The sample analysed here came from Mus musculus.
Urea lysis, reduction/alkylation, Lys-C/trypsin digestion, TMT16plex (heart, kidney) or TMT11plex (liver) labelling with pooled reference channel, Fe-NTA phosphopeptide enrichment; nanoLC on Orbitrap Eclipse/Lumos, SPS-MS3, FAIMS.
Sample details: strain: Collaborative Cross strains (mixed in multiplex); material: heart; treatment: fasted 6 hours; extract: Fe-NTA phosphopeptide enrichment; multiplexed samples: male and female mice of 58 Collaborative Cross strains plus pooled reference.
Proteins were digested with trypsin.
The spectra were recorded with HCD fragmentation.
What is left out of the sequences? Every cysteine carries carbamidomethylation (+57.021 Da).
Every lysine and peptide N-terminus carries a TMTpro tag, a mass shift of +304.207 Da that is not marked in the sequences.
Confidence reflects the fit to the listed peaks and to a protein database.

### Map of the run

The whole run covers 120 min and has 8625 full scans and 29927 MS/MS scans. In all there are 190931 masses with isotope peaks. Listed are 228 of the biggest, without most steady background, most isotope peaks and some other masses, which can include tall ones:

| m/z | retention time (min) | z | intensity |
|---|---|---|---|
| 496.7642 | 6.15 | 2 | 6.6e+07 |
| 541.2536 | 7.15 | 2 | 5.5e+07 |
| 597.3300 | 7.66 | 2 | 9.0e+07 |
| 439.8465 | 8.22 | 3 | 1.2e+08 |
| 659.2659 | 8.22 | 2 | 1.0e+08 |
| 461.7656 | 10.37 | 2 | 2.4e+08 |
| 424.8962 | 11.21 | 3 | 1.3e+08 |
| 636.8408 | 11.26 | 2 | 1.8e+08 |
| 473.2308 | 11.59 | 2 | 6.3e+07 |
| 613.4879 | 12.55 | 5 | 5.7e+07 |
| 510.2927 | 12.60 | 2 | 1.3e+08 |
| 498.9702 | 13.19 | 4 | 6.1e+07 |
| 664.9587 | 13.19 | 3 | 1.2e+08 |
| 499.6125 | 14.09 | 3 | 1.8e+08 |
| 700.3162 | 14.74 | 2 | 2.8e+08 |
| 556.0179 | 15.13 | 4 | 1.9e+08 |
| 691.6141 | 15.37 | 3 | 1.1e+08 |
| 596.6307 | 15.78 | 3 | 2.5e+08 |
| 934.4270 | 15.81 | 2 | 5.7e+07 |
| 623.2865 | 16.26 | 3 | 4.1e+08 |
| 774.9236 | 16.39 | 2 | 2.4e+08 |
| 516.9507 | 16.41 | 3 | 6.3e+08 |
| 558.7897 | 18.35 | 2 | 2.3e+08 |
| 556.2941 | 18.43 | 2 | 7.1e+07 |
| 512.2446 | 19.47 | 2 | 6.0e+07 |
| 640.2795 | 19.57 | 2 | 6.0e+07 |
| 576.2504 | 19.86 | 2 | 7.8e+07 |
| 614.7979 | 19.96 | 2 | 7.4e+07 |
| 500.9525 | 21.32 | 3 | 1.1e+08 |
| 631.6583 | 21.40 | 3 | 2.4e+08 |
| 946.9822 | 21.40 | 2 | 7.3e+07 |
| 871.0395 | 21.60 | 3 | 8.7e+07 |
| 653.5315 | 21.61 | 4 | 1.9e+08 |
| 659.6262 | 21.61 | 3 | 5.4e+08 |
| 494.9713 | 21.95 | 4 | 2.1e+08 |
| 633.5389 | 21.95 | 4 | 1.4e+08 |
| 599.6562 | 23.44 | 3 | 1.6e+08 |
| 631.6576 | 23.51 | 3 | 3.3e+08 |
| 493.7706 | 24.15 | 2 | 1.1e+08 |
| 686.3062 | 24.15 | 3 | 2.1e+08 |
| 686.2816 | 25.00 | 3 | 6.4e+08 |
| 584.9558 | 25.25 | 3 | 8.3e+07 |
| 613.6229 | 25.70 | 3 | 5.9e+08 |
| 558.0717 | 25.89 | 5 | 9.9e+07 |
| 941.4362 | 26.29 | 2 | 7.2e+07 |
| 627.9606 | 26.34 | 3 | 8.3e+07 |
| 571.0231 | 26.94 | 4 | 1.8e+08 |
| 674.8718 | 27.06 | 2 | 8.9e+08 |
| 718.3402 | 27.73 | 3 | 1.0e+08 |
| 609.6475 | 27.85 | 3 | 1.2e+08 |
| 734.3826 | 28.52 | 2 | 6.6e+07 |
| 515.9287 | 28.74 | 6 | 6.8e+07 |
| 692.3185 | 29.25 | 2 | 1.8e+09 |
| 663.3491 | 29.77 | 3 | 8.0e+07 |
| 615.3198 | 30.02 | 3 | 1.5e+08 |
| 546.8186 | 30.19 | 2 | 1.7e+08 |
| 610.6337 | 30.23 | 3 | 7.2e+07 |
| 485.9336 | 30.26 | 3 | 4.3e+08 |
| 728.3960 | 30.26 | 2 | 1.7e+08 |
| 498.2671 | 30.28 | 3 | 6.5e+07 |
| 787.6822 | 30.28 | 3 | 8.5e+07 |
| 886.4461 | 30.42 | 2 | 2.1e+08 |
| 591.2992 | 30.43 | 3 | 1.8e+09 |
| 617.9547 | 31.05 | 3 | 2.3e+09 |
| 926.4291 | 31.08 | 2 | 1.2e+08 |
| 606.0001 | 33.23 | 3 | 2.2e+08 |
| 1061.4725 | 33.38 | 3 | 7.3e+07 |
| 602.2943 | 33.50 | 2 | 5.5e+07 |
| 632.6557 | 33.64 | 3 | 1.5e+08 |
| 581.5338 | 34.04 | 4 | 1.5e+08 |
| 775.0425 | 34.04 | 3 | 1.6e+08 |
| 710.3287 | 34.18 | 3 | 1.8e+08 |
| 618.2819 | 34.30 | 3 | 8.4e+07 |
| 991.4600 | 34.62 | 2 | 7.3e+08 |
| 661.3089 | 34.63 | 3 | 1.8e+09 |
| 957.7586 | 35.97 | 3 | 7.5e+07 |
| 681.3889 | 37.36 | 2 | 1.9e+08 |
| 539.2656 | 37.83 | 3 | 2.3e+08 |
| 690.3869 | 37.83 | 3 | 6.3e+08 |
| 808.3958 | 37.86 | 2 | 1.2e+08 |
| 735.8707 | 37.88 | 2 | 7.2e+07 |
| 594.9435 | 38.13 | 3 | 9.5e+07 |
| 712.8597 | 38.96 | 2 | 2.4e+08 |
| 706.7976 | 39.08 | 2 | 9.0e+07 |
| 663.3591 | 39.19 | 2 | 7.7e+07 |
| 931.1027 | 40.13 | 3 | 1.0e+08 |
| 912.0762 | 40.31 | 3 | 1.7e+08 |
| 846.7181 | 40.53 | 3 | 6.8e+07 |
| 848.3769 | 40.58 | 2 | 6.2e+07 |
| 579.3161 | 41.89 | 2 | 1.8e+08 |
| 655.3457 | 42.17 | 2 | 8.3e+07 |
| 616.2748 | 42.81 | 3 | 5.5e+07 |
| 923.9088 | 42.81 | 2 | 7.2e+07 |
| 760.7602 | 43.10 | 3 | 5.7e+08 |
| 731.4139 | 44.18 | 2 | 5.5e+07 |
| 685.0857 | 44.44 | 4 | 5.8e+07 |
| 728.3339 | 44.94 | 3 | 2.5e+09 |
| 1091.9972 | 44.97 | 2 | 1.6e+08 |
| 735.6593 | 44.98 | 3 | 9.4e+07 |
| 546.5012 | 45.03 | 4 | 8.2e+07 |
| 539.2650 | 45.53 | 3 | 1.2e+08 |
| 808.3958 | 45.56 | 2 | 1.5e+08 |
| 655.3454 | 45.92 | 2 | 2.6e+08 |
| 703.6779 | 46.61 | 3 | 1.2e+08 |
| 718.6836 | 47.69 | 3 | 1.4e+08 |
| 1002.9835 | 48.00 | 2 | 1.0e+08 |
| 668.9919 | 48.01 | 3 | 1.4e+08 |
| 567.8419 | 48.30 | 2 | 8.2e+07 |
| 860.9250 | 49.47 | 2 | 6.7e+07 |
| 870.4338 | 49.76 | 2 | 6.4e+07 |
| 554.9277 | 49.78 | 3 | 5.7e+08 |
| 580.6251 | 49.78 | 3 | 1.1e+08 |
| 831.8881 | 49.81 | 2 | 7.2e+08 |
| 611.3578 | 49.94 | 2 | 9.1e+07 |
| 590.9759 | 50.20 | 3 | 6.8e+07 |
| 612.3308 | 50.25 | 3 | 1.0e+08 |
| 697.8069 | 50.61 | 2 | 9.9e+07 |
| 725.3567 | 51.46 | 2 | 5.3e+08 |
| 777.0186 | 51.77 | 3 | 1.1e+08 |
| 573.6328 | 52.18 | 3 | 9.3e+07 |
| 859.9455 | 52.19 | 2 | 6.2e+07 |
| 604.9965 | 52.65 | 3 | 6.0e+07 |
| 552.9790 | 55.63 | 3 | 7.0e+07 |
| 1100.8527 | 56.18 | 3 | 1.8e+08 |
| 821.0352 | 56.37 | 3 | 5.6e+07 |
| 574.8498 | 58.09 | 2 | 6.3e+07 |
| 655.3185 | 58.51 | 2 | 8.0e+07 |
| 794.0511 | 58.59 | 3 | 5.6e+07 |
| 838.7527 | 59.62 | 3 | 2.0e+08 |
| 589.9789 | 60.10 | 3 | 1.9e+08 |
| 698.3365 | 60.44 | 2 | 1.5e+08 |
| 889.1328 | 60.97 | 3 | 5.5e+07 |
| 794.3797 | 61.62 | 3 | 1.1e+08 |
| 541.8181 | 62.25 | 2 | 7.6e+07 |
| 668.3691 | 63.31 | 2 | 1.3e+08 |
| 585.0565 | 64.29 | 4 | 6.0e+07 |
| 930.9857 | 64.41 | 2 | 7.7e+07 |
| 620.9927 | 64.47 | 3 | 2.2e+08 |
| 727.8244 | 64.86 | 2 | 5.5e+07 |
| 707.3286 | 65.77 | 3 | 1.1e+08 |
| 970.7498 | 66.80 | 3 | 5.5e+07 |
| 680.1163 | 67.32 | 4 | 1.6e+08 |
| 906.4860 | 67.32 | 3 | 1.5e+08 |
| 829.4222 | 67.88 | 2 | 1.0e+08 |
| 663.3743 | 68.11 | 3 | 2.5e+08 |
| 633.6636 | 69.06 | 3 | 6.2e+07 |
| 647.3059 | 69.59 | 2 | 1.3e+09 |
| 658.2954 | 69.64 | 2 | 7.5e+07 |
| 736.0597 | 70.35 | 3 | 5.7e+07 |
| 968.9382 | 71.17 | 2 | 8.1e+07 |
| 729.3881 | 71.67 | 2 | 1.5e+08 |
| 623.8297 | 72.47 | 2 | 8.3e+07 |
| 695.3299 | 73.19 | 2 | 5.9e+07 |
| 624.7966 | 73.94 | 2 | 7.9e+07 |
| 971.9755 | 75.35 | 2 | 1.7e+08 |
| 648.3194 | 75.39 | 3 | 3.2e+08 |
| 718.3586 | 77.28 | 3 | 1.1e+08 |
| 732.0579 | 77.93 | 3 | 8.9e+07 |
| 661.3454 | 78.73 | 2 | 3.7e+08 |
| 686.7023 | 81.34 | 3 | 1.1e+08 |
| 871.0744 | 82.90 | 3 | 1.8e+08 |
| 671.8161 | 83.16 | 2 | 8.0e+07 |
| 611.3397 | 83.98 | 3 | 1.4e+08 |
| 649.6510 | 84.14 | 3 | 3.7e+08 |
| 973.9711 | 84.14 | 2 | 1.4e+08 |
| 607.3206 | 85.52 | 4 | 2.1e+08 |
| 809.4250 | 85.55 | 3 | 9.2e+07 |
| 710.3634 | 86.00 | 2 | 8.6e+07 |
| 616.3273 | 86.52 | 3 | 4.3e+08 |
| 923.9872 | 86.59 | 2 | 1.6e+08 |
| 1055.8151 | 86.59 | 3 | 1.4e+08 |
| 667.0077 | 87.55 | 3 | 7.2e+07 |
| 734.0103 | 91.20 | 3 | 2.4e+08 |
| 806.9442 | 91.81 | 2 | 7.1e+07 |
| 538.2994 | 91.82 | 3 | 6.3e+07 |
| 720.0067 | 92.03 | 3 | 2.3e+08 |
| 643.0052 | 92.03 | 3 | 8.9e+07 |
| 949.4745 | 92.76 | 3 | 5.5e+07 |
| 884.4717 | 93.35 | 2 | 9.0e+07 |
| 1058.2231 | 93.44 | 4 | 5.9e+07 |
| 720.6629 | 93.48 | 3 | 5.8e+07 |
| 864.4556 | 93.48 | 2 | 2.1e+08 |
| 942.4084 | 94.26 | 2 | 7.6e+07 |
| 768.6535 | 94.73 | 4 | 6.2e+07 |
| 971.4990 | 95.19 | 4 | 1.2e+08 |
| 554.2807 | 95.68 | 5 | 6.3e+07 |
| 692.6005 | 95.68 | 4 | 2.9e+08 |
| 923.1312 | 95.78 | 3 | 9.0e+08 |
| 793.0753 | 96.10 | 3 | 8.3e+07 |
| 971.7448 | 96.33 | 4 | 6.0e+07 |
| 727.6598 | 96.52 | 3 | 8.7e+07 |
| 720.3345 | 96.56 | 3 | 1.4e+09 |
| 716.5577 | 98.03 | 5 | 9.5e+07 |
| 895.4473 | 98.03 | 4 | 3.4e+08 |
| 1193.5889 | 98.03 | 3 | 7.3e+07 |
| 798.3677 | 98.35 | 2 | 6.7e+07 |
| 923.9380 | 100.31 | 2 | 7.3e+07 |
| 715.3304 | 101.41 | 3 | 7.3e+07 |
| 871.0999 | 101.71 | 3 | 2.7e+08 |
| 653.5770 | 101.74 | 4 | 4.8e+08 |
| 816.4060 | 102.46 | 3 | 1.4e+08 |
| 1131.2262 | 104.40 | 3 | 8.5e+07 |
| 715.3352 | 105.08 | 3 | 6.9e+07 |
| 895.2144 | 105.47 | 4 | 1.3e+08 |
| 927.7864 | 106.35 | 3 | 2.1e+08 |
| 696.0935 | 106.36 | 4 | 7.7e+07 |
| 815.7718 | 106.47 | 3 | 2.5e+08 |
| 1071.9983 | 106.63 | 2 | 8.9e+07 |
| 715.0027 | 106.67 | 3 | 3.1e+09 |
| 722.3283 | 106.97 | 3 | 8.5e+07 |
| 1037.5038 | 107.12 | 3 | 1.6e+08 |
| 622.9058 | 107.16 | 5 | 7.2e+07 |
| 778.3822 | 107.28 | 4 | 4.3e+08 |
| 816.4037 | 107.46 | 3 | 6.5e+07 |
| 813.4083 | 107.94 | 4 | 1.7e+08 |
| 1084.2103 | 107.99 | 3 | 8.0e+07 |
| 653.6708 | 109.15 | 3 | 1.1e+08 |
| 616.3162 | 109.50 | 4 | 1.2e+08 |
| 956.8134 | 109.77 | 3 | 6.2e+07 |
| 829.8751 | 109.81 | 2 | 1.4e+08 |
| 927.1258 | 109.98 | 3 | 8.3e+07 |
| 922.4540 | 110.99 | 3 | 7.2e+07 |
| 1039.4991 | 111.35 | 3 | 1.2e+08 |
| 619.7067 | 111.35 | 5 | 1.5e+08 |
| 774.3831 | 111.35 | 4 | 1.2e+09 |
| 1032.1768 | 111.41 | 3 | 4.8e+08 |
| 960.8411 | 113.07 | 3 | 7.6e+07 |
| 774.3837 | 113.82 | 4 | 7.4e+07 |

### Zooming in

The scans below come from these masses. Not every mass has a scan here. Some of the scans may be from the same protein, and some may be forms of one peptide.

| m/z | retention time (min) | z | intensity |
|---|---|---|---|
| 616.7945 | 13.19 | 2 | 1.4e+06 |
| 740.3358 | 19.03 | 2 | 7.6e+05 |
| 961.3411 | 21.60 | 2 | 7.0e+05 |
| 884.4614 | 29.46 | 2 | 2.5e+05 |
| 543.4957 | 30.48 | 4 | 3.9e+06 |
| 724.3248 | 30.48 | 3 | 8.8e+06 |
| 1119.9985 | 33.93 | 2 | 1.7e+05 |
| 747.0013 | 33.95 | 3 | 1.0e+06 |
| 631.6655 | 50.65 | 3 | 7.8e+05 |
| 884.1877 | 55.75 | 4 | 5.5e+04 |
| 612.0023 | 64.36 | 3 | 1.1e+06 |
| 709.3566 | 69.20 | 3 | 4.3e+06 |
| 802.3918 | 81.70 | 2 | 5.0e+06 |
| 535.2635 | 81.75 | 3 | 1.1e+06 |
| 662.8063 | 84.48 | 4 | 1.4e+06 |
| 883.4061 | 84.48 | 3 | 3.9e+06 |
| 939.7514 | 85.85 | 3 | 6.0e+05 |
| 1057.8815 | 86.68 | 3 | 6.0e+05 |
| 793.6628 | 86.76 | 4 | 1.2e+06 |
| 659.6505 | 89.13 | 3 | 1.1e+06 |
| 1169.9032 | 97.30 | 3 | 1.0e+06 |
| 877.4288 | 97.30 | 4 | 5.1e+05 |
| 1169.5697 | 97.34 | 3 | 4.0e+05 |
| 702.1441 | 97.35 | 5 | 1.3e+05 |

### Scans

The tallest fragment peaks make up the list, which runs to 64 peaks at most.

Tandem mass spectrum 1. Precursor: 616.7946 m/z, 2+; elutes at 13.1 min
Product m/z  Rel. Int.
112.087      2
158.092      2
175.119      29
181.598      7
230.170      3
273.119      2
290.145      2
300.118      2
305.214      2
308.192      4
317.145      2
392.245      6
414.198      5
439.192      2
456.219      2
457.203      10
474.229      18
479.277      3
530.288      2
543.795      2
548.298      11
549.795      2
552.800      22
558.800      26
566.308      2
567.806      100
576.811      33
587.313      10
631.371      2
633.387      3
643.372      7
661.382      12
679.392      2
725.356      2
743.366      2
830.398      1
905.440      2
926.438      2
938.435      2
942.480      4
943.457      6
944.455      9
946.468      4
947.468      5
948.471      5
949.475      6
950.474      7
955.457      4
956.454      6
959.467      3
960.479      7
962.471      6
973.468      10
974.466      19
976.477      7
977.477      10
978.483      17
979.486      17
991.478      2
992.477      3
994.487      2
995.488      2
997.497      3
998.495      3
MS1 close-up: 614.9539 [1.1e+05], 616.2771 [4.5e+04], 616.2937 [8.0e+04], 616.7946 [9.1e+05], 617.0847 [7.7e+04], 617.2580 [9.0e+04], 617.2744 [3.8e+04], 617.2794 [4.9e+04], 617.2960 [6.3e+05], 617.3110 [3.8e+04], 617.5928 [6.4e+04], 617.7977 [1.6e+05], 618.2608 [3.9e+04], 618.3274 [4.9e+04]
Peaks accounted for: y(1) (175.12) | y(2) (290.15) | y(4) (474.23) | y(5) (587.31) | b(1) (392.25) | b(2) (479.28) | y(1)-NH3 (158.09) | y(2)-NH3 (273.12) | y(4)-H2O (456.22) | y(4)-NH3 (457.20) | y(7)-H3PO4 (743.37) | b(3)-H3PO4 (548.30) | b(4)-H3PO4 (661.38) | precursor-H3PO4 2+ (567.81) | PSD internal (300.12) | R-NH3 immonium (112.09) | tag ion (305.21)
Leading candidate: SSS[+79.9663]LPSDR
Certainty: 90%
Source protein: DENN domain-containing protein 4C (Dennd4c, A6H8H2)

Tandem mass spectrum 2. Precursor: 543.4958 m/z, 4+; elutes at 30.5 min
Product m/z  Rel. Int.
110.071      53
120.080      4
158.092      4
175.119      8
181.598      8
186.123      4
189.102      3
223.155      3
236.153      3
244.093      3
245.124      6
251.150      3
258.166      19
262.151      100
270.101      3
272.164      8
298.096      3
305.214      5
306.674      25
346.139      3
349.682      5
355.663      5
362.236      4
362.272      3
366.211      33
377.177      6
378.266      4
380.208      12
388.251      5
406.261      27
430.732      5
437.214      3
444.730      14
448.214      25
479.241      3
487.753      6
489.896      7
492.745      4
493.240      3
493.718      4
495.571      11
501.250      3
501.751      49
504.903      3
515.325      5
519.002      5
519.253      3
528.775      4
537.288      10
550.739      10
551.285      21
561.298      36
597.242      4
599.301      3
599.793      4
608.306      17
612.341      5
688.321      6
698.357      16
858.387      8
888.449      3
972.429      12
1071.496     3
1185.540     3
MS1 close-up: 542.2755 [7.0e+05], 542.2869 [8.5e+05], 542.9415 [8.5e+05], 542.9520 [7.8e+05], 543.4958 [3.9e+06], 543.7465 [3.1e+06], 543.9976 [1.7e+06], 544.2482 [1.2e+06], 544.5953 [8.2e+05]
Peaks accounted for: y(1) (175.12) | y(2) (262.15) | y(3) (377.18) | y(4) (448.21) | y(5) (561.30) | y(6) (698.36) | y(6) 2+ (349.68) | y(7) (858.39) | y(8) (972.43) | y(9) (1071.50) | y(10) (1185.54) | b(1) (406.26) | b(2) 2+ (272.16) | b(3) 2+ (355.66) | b(5) 2+ (493.72) | b(6) 2+ (550.74) | y(1)-NH3 (158.09) | y(2)-NH3 (245.12) | b(3)-H3PO4 (612.34) | b(3)-H3PO4 2+ (306.67) | b(4)-H3PO4 2+ (380.21) | b(5)-H3PO4 (888.45) | b(5)-H3PO4 2+ (444.73) | b(6)-H3PO4 2+ (501.75) | b(7)-H3PO4 2+ (551.29) | b(8)-H3PO4 2+ (608.31) | b(9)-H3PO4 2+ (688.32) | a(1) (378.27) | a(2) (515.33) | precursor-H3PO4 4+ (519.00) | HL-CO internal (223.16) | EN internal (244.09) | HL internal (251.15) | CH-CO internal (270.10) | CH internal (298.10) | HLAD internal (437.21) | H immonium (110.07) | F immonium (120.08) | tag ion (305.21) | precursor-H3PO4 4+ isotope (519.25)
Leading candidate: THS[+79.9663]FENVNCHLADSR
Certainty: 95%
Source protein: DENN domain-containing protein 4C (Dennd4c, A6H8H2)

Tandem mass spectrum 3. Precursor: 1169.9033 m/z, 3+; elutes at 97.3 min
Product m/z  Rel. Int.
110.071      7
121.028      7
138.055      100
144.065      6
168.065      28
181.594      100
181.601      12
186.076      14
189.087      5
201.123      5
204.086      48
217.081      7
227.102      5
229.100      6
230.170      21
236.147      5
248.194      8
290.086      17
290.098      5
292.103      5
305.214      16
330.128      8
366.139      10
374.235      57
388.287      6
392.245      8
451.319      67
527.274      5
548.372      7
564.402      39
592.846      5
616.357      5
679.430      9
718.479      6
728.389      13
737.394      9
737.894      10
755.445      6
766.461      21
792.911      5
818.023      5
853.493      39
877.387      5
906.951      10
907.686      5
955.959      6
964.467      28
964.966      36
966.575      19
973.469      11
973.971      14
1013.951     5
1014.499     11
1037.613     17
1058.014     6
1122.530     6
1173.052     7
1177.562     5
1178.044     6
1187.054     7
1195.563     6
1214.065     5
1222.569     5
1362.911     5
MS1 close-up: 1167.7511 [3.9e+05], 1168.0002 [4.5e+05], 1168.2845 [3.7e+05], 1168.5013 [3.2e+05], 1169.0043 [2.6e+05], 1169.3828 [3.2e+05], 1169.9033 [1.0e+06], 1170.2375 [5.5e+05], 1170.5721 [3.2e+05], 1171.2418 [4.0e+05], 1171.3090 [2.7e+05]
Peaks accounted for: y(1) (451.32) | y(2) (564.40) | y(3) (679.43) | y(4) (766.46) | y(5) (853.49) | y(6) (966.58) | y(7) (1037.61) | b(4)-H3PO4 (755.45) | b(7)-NH3 (1177.56) | b(10)-H3PO4 2+ (728.39) | b(11)-H3PO4 2+ (792.91) | b(13)-H3PO4 2+ (906.95) | b(14)-H3PO4 2+ (964.47) | SSD internal (290.10) | EEA internal (330.13) | tag ion (305.21) | b(14)-H3PO4 2+ isotope (964.97)
Leading candidate: S[+79.9663]PQRPFPMIDENNDVSEEALSSDIK selected as M+1
Certainty: 98%
Source protein: Isoform 2 of DNA repair protein SWI5 homolog (Swi5, Q8K3D3-2) (or a close relative)

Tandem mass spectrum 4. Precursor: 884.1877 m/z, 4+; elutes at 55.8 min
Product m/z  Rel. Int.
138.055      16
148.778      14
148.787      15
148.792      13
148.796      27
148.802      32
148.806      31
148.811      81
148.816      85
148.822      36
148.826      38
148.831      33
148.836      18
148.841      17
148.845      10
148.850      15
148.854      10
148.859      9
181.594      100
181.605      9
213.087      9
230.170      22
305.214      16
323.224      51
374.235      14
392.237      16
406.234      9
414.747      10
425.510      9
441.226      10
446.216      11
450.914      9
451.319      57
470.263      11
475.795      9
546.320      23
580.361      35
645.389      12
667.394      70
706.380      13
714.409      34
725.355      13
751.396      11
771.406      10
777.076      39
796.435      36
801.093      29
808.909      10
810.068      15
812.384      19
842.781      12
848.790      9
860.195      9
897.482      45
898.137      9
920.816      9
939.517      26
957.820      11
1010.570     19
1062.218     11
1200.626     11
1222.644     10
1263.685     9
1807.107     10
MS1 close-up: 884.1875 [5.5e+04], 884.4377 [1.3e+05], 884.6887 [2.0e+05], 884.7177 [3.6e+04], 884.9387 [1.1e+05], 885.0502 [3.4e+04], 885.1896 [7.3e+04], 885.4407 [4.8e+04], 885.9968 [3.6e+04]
Peaks accounted for: no ion series assigned
Leading candidate: no confident match

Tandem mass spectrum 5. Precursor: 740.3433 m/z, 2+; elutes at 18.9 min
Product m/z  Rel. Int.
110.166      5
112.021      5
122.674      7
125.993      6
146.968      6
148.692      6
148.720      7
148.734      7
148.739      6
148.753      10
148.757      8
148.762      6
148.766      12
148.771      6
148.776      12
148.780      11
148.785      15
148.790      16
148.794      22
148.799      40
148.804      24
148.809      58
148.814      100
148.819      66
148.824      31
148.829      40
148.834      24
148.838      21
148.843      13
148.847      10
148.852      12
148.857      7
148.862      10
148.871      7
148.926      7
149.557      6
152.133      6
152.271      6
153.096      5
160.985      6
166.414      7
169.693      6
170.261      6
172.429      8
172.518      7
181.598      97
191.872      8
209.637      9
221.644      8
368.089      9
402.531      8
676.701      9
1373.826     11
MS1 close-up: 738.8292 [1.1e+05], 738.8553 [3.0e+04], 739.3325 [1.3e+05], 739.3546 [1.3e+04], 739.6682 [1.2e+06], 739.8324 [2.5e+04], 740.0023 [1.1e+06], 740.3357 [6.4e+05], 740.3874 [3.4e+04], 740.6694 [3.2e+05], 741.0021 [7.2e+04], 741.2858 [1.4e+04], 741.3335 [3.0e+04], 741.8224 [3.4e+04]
Peaks accounted for: no ion series assigned
Leading candidate: not identified

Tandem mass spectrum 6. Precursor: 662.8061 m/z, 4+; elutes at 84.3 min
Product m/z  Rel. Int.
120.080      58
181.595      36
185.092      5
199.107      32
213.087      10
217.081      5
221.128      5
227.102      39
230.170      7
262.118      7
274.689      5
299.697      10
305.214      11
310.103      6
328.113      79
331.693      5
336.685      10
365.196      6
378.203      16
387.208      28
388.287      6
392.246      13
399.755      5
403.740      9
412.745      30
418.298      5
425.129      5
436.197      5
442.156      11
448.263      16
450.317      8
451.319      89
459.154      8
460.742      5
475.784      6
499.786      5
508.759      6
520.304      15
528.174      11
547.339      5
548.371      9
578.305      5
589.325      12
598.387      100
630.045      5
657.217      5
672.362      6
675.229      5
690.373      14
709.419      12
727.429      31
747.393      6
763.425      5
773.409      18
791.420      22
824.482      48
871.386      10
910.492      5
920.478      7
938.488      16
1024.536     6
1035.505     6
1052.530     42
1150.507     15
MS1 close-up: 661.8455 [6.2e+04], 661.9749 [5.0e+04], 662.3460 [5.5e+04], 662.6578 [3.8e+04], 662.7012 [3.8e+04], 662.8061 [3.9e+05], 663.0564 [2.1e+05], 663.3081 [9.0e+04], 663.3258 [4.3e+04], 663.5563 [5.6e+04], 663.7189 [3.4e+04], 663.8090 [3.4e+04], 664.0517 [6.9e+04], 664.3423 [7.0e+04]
Peaks accounted for: y(1) (451.32) | y(2) (598.39) | y(2) 2+ (299.70) | y(3) (727.43) | y(4) (824.48) | y(4) 2+ (412.75) | b(1) (392.25) | b(2) (520.30) | b(7) (1150.51) | y(3)-H2O (709.42) | y(4)-H2O 2+ (403.74) | b(3)-H3PO4 (589.33) | b(4)-H3PO4 (690.37) | b(5)-H3PO4 (791.42) | b(5)-H2O (871.39) | b(6)-H3PO4 (938.49) | b(7)-H3PO4 (1052.53) | PD-CO internal (185.09) | EP-CO internal (199.11) | PD internal (213.09) | SE internal (217.08) | EP internal (227.10) | FN internal (262.12) | PDD internal (328.11) | NPDD internal (442.16) | PDDM internal (459.15) | PDDMSE internal (675.23) | F immonium (120.08) | tag ion (305.21)
Leading candidate: SQS[+79.9663]TTFNPDDMSEPEFK
Certainty: 90%
Could also be: SQST[+79.9663]TFNPDDMSEPEFK [5%]
The site of the modification is ambiguous.
Source protein: Liprin-beta-1 (Ppfibp1, Q8C8U0)

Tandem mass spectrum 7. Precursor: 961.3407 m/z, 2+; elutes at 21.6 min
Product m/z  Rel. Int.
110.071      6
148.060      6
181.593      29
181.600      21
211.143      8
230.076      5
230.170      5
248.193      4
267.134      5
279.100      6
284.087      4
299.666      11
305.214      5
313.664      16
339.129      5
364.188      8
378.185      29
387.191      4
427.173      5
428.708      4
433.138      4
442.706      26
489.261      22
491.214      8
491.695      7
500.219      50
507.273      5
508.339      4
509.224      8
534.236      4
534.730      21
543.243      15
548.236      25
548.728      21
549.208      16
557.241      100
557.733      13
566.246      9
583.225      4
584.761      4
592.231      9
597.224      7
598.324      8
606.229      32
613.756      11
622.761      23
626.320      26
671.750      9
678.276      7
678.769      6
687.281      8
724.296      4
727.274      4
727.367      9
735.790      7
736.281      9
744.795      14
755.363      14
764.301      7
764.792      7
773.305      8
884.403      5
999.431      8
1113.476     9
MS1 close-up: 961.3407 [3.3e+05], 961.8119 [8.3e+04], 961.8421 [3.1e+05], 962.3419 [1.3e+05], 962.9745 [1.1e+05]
Peaks accounted for: y(1) (148.06) | y(2) (279.10) | b(3) (724.30) | b(6) 2+ (549.21) | b(7) 2+ (606.23) | b(8) 2+ (671.75) | y(4)-H2O (433.14) | b(2)-H3PO4 (489.26) | b(3)-H3PO4 (626.32) | b(4)-H3PO4 (755.36) | b(5)-H3PO4 (884.40) | b(6)-H3PO4 (999.43) | b(6)-H3PO4 2+ (500.22) | b(7)-H3PO4 (1113.48) | b(7)-H3PO4 2+ (557.24) | b(7)-H2O 2+ (597.22) | b(8)-H3PO4 2+ (622.76) | b(9)-H3PO4 2+ (687.28) | b(10)-H3PO4 2+ (744.80) | b(11)-H3PO4 2+ (773.31) | DN internal (230.08) | H immonium (110.07) | tag ion (305.21)
Leading candidate: S[+79.9663]DHEEDNMEDGME
Certainty: 99%
Source protein: Zinc finger E-box-binding homeobox 2 (Zeb2, Q9R0G7)

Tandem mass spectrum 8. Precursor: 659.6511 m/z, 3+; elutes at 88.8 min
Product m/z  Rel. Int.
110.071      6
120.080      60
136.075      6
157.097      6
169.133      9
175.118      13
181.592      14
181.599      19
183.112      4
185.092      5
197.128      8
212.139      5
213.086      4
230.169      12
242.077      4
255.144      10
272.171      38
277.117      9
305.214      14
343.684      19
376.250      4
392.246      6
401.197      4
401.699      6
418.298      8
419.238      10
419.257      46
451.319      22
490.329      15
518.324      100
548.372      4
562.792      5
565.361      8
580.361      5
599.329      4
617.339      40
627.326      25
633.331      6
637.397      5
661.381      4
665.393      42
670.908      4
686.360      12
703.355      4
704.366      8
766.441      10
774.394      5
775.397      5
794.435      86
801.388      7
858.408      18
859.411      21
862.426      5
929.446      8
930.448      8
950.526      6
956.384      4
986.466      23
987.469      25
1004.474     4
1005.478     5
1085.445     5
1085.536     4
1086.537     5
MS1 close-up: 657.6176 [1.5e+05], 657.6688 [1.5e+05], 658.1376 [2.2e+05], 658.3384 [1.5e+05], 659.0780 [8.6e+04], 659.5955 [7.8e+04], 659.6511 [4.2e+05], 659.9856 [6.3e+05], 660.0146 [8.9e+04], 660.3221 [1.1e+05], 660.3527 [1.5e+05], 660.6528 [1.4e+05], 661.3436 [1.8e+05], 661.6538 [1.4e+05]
Peaks accounted for: y(1) (175.12) | y(2) (272.17) | y(3) (419.24) | y(5) (617.34) | y(8) (956.38) | b(1) (419.26) | b(2) (518.32) | b(3) (665.39) | b(4) (794.44) | b(6) (950.53) | y(2)-NH3 (255.14) | y(5)-H2O (599.33) | y(6)-H3PO4 (686.36) | y(6)-H3PO4 2+ (343.68) | y(7)-H3PO4 (801.39) | y(7)-H3PO4 2+ (401.20) | y(8)-H3PO4 (858.41) | y(9)-H3PO4 (929.45) | y(10)-H3PO4 (986.47) | y(11)-H3PO4 (1085.54) | a(2) (490.33) | a(3) (637.40) | a(4) (766.44) | VG internal (157.10) | FE internal (277.12) | F immonium (120.08) | tag ion (305.21) | y(9)-H3PO4 isotope (930.45) | y(10)-H3PO4 isotope (987.47) | y(11)-H3PO4 isotope (1086.54)
Leading candidate: NVFEVGAGDS[+79.9663]PTFPR
Certainty: 99%
Source protein: Mitogen-activated protein kinase kinase kinase 11 (Map3k11, Q80XI6)

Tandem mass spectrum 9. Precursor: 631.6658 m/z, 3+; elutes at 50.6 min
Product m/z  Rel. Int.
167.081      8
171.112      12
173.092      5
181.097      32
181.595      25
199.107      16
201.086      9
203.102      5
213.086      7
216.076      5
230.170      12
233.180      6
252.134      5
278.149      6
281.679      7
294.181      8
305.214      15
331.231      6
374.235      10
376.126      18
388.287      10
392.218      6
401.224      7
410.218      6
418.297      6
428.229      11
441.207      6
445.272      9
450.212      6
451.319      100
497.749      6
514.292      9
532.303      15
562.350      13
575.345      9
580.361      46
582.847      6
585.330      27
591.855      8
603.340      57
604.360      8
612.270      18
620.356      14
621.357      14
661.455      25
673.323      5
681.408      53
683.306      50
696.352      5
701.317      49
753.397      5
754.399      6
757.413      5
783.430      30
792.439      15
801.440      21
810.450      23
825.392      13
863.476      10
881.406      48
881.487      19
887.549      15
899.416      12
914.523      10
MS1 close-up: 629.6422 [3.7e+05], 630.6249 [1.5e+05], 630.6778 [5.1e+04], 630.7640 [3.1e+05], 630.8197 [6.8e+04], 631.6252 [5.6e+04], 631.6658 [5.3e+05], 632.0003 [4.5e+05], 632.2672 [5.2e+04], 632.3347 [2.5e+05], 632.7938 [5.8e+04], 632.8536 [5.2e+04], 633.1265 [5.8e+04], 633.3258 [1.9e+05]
Peaks accounted for: y(1) (451.32) | y(2) (580.36) | y(3) (681.41) | y(4) (810.45) | y(5) (881.49) | b(4) (701.32) | b(6) (899.42) | y(2)-H2O (562.35) | y(2)-H2O 2+ (281.68) | y(4)-H2O (792.44) | y(5)-H2O (863.48) | b(2)-H3PO4 (445.27) | b(3)-H3PO4 (532.30) | b(3)-H2O (612.27) | b(4)-H3PO4 (603.34) | b(4)-H2O (683.31) | b(6)-H3PO4 (801.44) | b(6)-H2O (881.41) | b(7)-H3PO4 (914.52) | a(4) (673.32) | PT-CO internal (171.11) | AE-CO internal (173.09) | PT-H2O internal (181.10) | PT internal (199.11) | AE internal (201.09) | tag ion (305.21)
Leading candidate: S[+79.9663]ASAPTLAETEK
Certainty: 98%
Source protein: a variant or close relative of Liprin-beta-1 (Ppfibp1, Q8C8U0)

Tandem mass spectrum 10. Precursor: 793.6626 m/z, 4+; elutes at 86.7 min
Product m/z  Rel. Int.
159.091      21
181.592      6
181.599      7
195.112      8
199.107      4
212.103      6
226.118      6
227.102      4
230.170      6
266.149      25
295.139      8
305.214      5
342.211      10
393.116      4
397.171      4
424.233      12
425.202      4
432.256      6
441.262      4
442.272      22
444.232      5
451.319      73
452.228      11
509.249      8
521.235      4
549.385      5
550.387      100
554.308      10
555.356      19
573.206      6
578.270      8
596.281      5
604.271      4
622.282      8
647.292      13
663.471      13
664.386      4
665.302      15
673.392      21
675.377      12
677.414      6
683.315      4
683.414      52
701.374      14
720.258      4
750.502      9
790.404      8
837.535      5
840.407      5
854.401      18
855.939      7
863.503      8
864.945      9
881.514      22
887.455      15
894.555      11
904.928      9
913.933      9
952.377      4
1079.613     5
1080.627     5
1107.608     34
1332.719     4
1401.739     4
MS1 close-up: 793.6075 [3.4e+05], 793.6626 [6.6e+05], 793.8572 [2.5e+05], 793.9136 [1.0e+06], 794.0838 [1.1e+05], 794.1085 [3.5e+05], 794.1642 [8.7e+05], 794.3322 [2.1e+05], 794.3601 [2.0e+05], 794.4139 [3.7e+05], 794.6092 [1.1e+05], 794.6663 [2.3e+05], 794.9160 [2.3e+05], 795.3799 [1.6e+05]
Peaks accounted for: y(1) (451.32) | y(2) (550.39) | y(3) (663.47) | y(4) (750.50) | y(5) (837.54) | y(6) (894.56) | y(7) (1080.63) | y(10) 2+ (673.39) | b(1) (442.27) | b(2) (555.36) | b(3) (683.41) | b(3) 2+ (342.21) | b(5) (881.51) | b(5) 2+ (441.26) | b(7) (1107.61) | b(7) 2+ (554.31) | b(9) (1332.72) | b(13) 2+ (913.93) | y(10)-H2O 2+ (664.39) | b(5)-H2O (863.50) | b(5)-H2O 2+ (432.26) | b(10)-H3PO4 (1401.74) | b(10)-H3PO4 2+ (701.37) | b(12)-H2O 2+ (840.41) | b(13)-H3PO4 2+ (864.95) | b(13)-H2O 2+ (904.93) | a(7) (1079.61) | PP internal (195.11) | PT internal (199.11) | QP internal (226.12) | PE internal (227.10) | PPA internal (266.15) | PQS[+79.9663] internal (393.12) | PTPE internal (425.20) | PPAW internal (452.23) | PPAWG internal (509.25) | PPAWGS internal (596.28) | PQS[+79.9663]PTE internal (720.26) | W immonium (159.09) | tag ion (305.21)
Leading candidate: HLQPTPEPQS[+79.9663]PTEPPAWGSSIVK
Certainty: 99%
Source protein: DENN domain-containing protein 4C (Dennd4c, A6H8H2)

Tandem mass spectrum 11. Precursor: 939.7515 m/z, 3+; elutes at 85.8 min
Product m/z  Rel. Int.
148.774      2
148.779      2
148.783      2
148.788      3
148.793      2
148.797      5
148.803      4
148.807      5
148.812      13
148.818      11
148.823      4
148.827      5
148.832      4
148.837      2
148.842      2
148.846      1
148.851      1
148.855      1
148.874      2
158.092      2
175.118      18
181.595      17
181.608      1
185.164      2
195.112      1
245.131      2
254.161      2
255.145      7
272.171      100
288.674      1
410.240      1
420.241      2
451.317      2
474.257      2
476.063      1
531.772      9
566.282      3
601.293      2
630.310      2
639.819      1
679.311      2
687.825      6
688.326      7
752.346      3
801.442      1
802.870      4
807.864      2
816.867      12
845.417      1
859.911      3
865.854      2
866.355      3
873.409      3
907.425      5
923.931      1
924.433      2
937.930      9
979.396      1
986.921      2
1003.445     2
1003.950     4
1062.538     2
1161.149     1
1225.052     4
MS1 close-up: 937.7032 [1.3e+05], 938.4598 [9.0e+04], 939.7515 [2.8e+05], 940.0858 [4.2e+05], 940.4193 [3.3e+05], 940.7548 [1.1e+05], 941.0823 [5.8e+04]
Peaks accounted for: y(1) (175.12) | y(2) (272.17) | y(5) (601.29) | y(7) (845.42) | b(1) (420.24) | b(2) 2+ (288.67) | b(5) 2+ (474.26) | b(6) (1062.54) | b(6) 2+ (531.77) | b(11) 2+ (865.85) | b(13) 2+ (986.92) | y(1)-NH3 (158.09) | y(2)-H2O (254.16) | y(2)-NH3 (255.15) | b(4)-NH3 (801.44) | b(7)-H3PO4 2+ (566.28) | b(8)-H3PO4 2+ (630.31) | b(9)-H3PO4 2+ (687.83) | b(10)-H3PO4 2+ (752.35) | b(11)-H3PO4 2+ (816.87) | b(12)-H3PO4 2+ (873.41) | b(13)-H3PO4 2+ (937.93) | b(14)-H3PO4 2+ (1003.45) | ML internal (245.13) | b(9)-H3PO4 2+ isotope (688.33) | b(11) 2+ isotope (866.36) | b(14)-H3PO4 2+ isotope (1003.95)
Leading candidate: DRLEEDS[+79.9663]QDEEIEMLVDDPR
Certainty: 99%
Source protein: FERM domain-containing protein 6 (Frmd6, Q8C0V9)

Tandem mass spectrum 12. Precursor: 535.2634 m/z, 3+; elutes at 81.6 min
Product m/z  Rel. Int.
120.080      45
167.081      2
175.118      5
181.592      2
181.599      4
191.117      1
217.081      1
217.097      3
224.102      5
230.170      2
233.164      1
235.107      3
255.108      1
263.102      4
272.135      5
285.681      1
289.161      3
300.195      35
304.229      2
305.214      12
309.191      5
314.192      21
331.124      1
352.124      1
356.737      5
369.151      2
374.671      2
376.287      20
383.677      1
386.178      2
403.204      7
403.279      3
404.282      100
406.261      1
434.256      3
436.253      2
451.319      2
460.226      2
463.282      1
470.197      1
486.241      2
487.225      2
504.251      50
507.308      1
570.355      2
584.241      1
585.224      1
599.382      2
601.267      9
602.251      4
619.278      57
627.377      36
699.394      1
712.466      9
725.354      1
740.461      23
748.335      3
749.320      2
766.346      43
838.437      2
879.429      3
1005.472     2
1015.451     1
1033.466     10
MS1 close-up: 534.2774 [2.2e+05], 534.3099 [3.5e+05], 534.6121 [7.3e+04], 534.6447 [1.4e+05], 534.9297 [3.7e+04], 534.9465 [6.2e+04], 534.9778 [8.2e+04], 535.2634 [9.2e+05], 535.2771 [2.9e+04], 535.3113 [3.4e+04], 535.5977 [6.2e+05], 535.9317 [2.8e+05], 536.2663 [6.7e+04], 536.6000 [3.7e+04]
Peaks accounted for: y(1) (175.12) | y(2) (289.16) | y(3) (403.20) | y(4) (504.25) | y(5) (619.28) | y(6) (766.35) | y(6) 2+ (383.68) | y(7) (879.43) | b(1) (404.28) | b(4) (725.35) | b(5) (838.44) | y(2)-NH3 (272.14) | y(3)-NH3 (386.18) | y(4)-H2O (486.24) | y(4)-NH3 (487.23) | y(5)-H2O (601.27) | y(5)-NH3 (602.25) | y(6)-H2O (748.34) | y(6)-NH3 (749.32) | y(6)-H2O 2+ (374.67) | y(9)-H3PO4 (1005.47) | b(3)-H3PO4 (570.36) | b(4)-H3PO4 (627.38) | b(5)-H3PO4 (740.46) | a(1) (376.29) | DT internal (217.08) | FD-CO internal (235.11) | FD internal (263.10) | DTN internal (331.12) | F immonium (120.08) | tag ion (305.21)
Leading candidate: VPS[+79.9663]GLFDTNNR
Certainty: 99%
Source protein: DENN domain-containing protein 4C (Dennd4c, A6H8H2)

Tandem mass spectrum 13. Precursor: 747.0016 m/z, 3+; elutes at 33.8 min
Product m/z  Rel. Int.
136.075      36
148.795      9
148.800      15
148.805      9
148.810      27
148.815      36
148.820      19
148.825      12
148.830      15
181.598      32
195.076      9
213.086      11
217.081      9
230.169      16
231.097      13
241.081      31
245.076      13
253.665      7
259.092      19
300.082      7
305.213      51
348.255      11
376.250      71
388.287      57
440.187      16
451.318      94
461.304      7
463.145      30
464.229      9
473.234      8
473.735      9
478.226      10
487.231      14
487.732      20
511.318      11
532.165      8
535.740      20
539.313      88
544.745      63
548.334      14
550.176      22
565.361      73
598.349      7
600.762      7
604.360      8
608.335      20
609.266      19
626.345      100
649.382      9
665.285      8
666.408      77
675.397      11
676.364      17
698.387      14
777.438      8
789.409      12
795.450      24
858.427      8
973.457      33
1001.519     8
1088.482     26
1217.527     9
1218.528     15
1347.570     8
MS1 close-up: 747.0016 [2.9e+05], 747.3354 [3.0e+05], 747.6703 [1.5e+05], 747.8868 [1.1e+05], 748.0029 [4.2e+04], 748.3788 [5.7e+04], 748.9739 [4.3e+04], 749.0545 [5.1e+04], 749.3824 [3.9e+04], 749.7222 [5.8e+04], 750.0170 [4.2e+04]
Peaks accounted for: y(1) (451.32) | y(2) (565.36) | y(3) (666.41) | y(4) (795.45) | b(1) (376.25) | b(2) (539.31) | b(3) (626.35) | b(4) (789.41) | y(2)-NH3 (548.33) | y(3)-NH3 (649.38) | y(4)-H2O (777.44) | b(3)-H2O (608.34) | b(5)-H3PO4 (858.43) | b(6)-H3PO4 (973.46) | b(7)-H3PO4 (1088.48) | b(8)-H3PO4 (1217.53) | a(1) (348.26) | a(2) (511.32) | a(3) (598.35) | ET-H2O internal (213.09) | DE-CO internal (217.08) | ET internal (231.10) | EE-H2O internal (241.08) | DE internal (245.08) | EE internal (259.09) | Y immonium (136.08) | tag ion (305.21)
Leading candidate: AYSYS[+79.9663]DDEEETNK
Certainty: 99%
Source protein: DENN domain-containing protein 4C (Dennd4c, A6H8H2)

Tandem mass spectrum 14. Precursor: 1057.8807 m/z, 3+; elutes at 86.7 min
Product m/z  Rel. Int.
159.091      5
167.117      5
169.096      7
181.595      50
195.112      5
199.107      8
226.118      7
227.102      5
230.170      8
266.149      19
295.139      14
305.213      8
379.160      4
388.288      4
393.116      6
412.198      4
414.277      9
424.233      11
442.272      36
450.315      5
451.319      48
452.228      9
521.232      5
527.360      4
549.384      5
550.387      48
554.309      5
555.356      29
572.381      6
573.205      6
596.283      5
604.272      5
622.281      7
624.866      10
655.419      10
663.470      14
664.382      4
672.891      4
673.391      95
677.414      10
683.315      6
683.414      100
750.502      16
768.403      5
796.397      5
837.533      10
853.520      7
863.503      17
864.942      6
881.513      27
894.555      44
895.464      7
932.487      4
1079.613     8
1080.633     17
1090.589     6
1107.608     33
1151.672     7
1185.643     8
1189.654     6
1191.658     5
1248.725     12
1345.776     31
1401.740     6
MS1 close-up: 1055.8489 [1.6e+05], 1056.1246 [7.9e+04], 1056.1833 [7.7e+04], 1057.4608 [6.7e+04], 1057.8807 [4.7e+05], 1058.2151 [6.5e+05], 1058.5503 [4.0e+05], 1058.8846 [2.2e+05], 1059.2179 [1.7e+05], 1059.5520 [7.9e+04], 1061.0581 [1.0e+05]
Same neutral mass as scan 10, in a different charge state and at about the same time. The peaks in common include that scan's y(1), y(2), y(3), y(4), y(5), y(6), y(7) and y(10) 2+.
Peaks accounted for: y(1) (451.32) | y(2) (550.39) | y(3) (663.47) | y(4) (750.50) | y(5) (837.53) | y(6) (894.56) | y(7) (1080.63) | y(8) (1151.67) | y(9) (1248.73) | y(9) 2+ (624.87) | y(10) (1345.78) | y(10) 2+ (673.39) | b(1) (442.27) | b(2) (555.36) | b(3) (683.41) | b(5) (881.51) | b(7) (1107.61) | b(7) 2+ (554.31) | y(10)-H2O 2+ (664.38) | b(5)-H2O (863.50) | b(7)-NH3 (1090.59) | b(10)-H3PO4 (1401.74) | b(13)-H3PO4 2+ (864.94) | a(1) (414.28) | a(2) (527.36) | a(3) (655.42) | a(5) (853.52) | a(7) (1079.61) | PP-CO internal (167.12) | PA internal (169.10) | PP internal (195.11) | PT internal (199.11) | QP internal (226.12) | PE internal (227.10) | PPA internal (266.15) | PQS[+79.9663] internal (393.12) | PAWG internal (412.20) | PPAW internal (452.23) | PPAWGS internal (596.28) | W immonium (159.09) | tag ion (305.21)
Leading candidate: HLQPTPEPQS[+79.9663]PTEPPAWGSSIVK
Certainty: 95%
Could also be: HLQPTPEPQSPT[+79.9663]EPPAWGSSIVK [5%]
The site of the modification is ambiguous.
Source protein: DENN domain-containing protein 4C (Dennd4c, A6H8H2)

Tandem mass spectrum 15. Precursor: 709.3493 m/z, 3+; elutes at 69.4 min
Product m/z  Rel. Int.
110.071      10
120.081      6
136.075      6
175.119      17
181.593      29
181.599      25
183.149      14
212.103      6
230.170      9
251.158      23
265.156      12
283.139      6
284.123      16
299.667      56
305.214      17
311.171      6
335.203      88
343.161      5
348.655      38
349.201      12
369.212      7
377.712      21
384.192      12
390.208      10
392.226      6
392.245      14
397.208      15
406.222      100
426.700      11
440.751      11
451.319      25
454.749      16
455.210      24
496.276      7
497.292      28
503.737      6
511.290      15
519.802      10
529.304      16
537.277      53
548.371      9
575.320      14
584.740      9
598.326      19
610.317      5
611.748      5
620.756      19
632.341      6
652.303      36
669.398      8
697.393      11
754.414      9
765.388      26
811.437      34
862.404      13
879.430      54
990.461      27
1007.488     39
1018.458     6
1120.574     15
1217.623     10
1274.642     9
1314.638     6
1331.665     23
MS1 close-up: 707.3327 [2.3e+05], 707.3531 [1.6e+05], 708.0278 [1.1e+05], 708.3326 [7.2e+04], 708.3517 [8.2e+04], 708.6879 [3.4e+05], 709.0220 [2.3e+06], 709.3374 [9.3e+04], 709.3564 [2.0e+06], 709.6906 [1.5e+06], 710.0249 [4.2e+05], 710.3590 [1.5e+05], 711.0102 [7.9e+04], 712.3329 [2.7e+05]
Peaks accounted for: y(1) (175.12) | y(3) (390.21) | y(4) (537.28) | y(5) (652.30) | y(6) (765.39) | y(7) (879.43) | y(8) (1007.49) | y(9) (1120.57) | y(10) (1217.62) | y(11) (1274.64) | y(12) (1331.67) | b(1) (392.25) | b(2) (529.30) | b(2) 2+ (265.16) | b(3) 2+ (348.66) | b(5) 2+ (426.70) | b(6) 2+ (455.21) | b(7) 2+ (503.74) | y(7)-NH3 (862.40) | y(8)-NH3 (990.46) | y(12)-NH3 (1314.64) | b(2)-H2O (511.29) | b(3)-H3PO4 (598.33) | b(3)-H3PO4 2+ (299.67) | b(4)-H3PO4 (697.39) | b(4)-H3PO4 2+ (349.20) | b(5)-H3PO4 (754.41) | b(5)-H3PO4 2+ (377.71) | b(6)-H3PO4 (811.44) | b(6)-H3PO4 2+ (406.22) | b(7)-H3PO4 2+ (454.75) | b(9)-H3PO4 2+ (575.32) | b(10)-H3PO4 2+ (632.34) | GGP internal (212.10) | VGGP internal (311.17) | NID internal (343.16) | H immonium (110.07) | F immonium (120.08) | tag ion (305.21)
Leading candidate: SHS[+79.9663]VGGPLQNIDFSQR
Certainty: 99%
Source protein: DENN domain-containing protein 4C (Dennd4c, A6H8H2)

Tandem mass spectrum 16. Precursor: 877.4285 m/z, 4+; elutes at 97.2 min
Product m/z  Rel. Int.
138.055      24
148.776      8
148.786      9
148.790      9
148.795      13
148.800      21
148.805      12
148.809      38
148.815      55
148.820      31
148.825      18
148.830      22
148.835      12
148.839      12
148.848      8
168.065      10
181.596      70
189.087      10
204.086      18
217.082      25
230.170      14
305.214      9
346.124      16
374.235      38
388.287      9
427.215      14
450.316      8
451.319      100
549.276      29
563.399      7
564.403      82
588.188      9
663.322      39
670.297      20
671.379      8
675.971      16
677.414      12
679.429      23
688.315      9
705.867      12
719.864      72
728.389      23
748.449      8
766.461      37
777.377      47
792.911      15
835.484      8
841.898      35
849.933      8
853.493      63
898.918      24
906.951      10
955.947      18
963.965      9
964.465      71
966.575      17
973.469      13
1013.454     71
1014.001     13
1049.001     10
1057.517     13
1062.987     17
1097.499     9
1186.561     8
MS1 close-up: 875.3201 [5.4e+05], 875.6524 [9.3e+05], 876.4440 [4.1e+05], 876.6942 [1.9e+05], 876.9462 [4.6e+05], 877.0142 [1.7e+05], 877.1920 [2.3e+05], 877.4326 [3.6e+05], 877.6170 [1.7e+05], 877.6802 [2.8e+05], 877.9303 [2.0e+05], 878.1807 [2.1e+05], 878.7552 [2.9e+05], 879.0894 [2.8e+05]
Peaks accounted for: y(1) (451.32) | y(2) (564.40) | y(3) (679.43) | y(4) (766.46) | y(5) (853.49) | y(6) (966.58) | b(4) 2+ (427.22) | b(6) 2+ (549.28) | b(8) 2+ (663.32) | b(9) 2+ (719.86) | b(10) 2+ (777.38) | b(11) 2+ (841.90) | b(12) 2+ (898.92) | b(13) 2+ (955.95) | b(14) 2+ (1013.45) | b(15) 2+ (1062.99) | y(4)-H2O (748.45) | y(5)-H2O (835.48) | b(10)-H3PO4 2+ (728.39) | b(11)-H3PO4 2+ (792.91) | b(12)-H3PO4 2+ (849.93) | b(13)-H3PO4 2+ (906.95) | b(14)-H3PO4 2+ (964.47) | b(15)-H3PO4 2+ (1014.00) | b(16)-H3PO4 2+ (1057.52) | b(16)-H2O 2+ (1097.50) | b(18)-H3PO4 2+ (1186.56) | SE-CO internal (189.09) | SE internal (217.08) | SEE internal (346.12) | tag ion (305.21)
Leading candidate: S[+79.9663]PQRPFPMIDENNDVSEEALSSDIK
Certainty: 99%
Source protein: Isoform 2 of DNA repair protein SWI5 homolog (Swi5, Q8K3D3-2) (or a close relative)

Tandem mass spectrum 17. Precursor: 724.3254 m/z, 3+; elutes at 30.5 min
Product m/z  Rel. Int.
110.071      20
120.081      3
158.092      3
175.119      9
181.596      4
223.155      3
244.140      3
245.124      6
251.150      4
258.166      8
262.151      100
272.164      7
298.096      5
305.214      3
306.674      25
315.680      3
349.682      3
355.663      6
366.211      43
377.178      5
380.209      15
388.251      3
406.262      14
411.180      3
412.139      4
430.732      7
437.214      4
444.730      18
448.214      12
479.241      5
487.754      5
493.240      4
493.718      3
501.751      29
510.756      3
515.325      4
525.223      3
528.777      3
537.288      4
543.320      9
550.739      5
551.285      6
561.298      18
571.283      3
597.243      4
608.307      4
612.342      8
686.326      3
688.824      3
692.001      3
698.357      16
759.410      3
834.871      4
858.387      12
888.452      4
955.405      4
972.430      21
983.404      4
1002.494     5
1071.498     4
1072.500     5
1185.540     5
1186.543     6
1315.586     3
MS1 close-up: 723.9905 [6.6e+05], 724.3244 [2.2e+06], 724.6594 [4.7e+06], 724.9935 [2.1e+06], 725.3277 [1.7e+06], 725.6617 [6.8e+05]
Same neutral mass as scan 2, in a different charge state and at about the same time. Recurring here: that scan's y(4), y(5), y(6), y(6) 2+, y(7), y(8), y(9) and y(10).
Peaks accounted for: y(1) (175.12) | y(2) (262.15) | y(3) (377.18) | y(4) (448.21) | y(5) (561.30) | y(6) (698.36) | y(6) 2+ (349.68) | y(7) (858.39) | y(8) (972.43) | y(9) (1071.50) | y(10) (1185.54) | b(1) (406.26) | b(2) (543.32) | b(2) 2+ (272.16) | b(3) 2+ (355.66) | b(5) 2+ (493.72) | b(6) 2+ (550.74) | b(13) 2+ (955.41) | y(1)-NH3 (158.09) | y(2)-H2O (244.14) | y(2)-NH3 (245.12) | b(3)-H3PO4 (612.34) | b(3)-H3PO4 2+ (306.67) | b(4)-H3PO4 (759.41) | b(4)-H3PO4 2+ (380.21) | b(5)-H3PO4 (888.45) | b(5)-H3PO4 2+ (444.73) | b(6)-H3PO4 (1002.49) | b(6)-H3PO4 2+ (501.75) | b(7)-H3PO4 2+ (551.29) | b(8)-H3PO4 2+ (608.31) | a(2) (515.33) | HL-CO internal (223.16) | HL internal (251.15) | CH internal (298.10) | CHL internal (411.18) | NCH internal (412.14) | HLAD internal (437.21) | NCHL internal (525.22) | H immonium (110.07) | F immonium (120.08) | tag ion (305.21) | y(9) isotope (1072.50) | y(10) isotope (1186.54)
Leading candidate: THS[+79.9663]FENVNCHLADSR
Certainty: 99%
Source protein: DENN domain-containing protein 4C (Dennd4c, A6H8H2)

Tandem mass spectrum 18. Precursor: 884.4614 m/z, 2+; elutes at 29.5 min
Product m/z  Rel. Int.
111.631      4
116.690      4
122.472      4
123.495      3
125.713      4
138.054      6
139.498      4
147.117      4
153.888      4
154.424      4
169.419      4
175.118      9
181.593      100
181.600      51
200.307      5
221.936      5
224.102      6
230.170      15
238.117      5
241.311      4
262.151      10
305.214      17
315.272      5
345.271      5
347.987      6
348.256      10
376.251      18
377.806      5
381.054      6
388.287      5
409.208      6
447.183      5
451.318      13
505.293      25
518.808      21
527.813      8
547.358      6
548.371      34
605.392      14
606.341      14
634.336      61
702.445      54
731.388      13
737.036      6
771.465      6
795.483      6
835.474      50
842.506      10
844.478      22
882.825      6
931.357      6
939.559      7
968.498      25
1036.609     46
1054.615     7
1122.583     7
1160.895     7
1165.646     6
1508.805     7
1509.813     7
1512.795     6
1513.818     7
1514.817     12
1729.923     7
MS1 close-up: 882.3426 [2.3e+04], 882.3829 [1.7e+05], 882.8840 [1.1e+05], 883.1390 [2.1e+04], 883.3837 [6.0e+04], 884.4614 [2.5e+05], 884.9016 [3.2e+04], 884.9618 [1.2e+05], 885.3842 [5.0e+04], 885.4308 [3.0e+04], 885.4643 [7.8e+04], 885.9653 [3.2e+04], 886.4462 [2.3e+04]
Peaks accounted for: y(1) (451.32) | y(2) (548.37) | y(3) (605.39) | y(4) (702.45) | b(1) (376.25) | b(2) (505.29) | b(3) (634.34) | b(4) (731.39) | y(5)-H3PO4 (771.47) | y(6)-H3PO4 (842.51) | y(7)-H3PO4 (939.56) | y(8)-H3PO4 (1036.61) | y(8)-H3PO4 2+ (518.81) | y(9)-H3PO4 (1165.65) | b(7)-H3PO4 (968.50) | a(1) (348.26) | a(3) (606.34) | precursor-H3PO4 2+ (835.47) | tag ion (305.21)
Leading candidate: AEEPPAS[+79.9663]PGPK
Certainty: 99%
Source protein: DDB1- and CUL4-associated factor 5 (Dcaf5, Q80T85)

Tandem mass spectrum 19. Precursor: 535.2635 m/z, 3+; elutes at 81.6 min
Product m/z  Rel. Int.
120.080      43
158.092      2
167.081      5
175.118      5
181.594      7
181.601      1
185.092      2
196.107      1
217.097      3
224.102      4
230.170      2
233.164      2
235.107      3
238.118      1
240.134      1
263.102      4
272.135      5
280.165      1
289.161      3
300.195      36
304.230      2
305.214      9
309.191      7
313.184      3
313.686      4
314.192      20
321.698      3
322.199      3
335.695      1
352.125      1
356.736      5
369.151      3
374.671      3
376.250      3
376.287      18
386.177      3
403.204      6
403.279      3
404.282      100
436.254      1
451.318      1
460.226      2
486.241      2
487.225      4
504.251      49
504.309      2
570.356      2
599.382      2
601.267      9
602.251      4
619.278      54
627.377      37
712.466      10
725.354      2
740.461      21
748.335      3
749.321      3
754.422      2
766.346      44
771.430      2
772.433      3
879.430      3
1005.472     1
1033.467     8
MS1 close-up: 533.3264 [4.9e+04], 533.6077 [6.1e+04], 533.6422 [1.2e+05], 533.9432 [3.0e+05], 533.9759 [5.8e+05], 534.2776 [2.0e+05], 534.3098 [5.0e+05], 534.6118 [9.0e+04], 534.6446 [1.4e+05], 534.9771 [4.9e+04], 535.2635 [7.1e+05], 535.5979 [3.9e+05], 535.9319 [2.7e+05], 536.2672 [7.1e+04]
Same precursor as scan 12 and at about the same time. The peaks in common include scan 12's b(4), y(1), y(2), y(3), y(4), y(5), y(6) and y(7).
Peaks accounted for: y(1) (175.12) | y(2) (289.16) | y(3) (403.20) | y(4) (504.25) | y(5) (619.28) | y(6) (766.35) | y(7) (879.43) | b(1) (404.28) | b(4) (725.35) | y(1)-NH3 (158.09) | y(2)-NH3 (272.14) | y(3)-NH3 (386.18) | y(4)-H2O (486.24) | y(4)-NH3 (487.23) | y(5)-H2O (601.27) | y(5)-NH3 (602.25) | y(6)-H2O (748.34) | y(6)-NH3 (749.32) | y(6)-H2O 2+ (374.67) | y(9)-H3PO4 (1005.47) | b(3)-H3PO4 (570.36) | b(4)-H3PO4 (627.38) | b(5)-H3PO4 (740.46) | a(1) (376.29) | FD-CO internal (235.11) | FD internal (263.10) | F immonium (120.08) | tag ion (305.21)
Leading candidate: VPS[+79.9663]GLFDTNNR
Certainty: 99%
Source protein: DENN domain-containing protein 4C (Dennd4c, A6H8H2)

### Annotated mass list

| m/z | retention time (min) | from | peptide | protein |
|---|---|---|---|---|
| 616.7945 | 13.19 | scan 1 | SSS[+79.9663]LPSDR | Dennd4c |
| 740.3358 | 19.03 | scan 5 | unknown | - |
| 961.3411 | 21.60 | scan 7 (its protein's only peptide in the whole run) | S[+79.9663]DHEEDNMEDGME | Zeb2 (rests on one peptide) |
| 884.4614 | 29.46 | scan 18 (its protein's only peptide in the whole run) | AEEPPAS[+79.9663]PGPK | Dcaf5 (rests on one peptide) |
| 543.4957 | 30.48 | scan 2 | THS[+79.9663]FENVNCHLADSR | Dennd4c |
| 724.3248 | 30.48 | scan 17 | THS[+79.9663]FENVNCHLADSR | Dennd4c |
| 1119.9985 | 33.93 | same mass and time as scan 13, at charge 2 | AYSYS[+79.9663]DDEEETNK | Dennd4c |
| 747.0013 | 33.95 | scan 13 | AYSYS[+79.9663]DDEEETNK | Dennd4c |
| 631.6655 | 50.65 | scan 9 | S[+79.9663]ASAPTLAETEK | a variant or close relative of Ppfibp1 |
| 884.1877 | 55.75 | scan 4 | unknown | - |
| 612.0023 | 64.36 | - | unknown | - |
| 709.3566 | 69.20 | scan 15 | SHS[+79.9663]VGGPLQNIDFSQR | Dennd4c |
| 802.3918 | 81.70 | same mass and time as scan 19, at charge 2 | VPS[+79.9663]GLFDTNNR | Dennd4c |
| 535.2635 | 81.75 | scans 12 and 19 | VPS[+79.9663]GLFDTNNR | Dennd4c |
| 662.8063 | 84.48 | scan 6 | SQS[+79.9663]TTFNPDDMSEPEFK (site uncertain) | Ppfibp1 |
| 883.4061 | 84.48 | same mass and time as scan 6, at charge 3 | SQS[+79.9663]TTFNPDDMSEPEFK (site uncertain) | Ppfibp1 |
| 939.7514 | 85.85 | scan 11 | DRLEEDS[+79.9663]QDEEIEMLVDDPR | Frmd6 |
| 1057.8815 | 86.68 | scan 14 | HLQPTPEPQS[+79.9663]PTEPPAWGSSIVK (site uncertain) | Dennd4c |
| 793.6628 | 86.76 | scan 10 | HLQPTPEPQS[+79.9663]PTEPPAWGSSIVK | Dennd4c |
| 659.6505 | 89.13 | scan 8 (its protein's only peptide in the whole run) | NVFEVGAGDS[+79.9663]PTFPR | Map3k11 (rests on one peptide) |
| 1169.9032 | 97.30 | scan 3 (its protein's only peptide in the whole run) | S[+79.9663]PQRPFPMIDENNDVSEEALSSDIK selected as M+1 | Swi5 (or a close relative) (rests on one peptide) |
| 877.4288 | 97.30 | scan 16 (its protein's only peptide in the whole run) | S[+79.9663]PQRPFPMIDENNDVSEEALSSDIK | Swi5 (or a close relative) (rests on one peptide) |
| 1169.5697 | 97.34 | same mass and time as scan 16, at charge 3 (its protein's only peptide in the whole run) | S[+79.9663]PQRPFPMIDENNDVSEEALSSDIK | Swi5 (or a close relative) (rests on one peptide) |
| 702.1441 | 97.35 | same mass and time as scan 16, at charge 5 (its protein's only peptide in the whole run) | S[+79.9663]PQRPFPMIDENNDVSEEALSSDIK | Swi5 (or a close relative) (rests on one peptide) |

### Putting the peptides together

- Scans 1, 2, 10, 12, 13, 14, 15, 17 and 19: 6 peptides of DENN domain-containing protein 4C (Dennd4c, A6H8H2). These scans cover residues 962-995, 1094-1108, 1272-1279, 1379-1391 and 1635-1650 of its 1906 residues.
- Scans 6 and 9: 2 peptides of Liprin-beta-1 (Ppfibp1, Q8C8U0) or of its close relatives.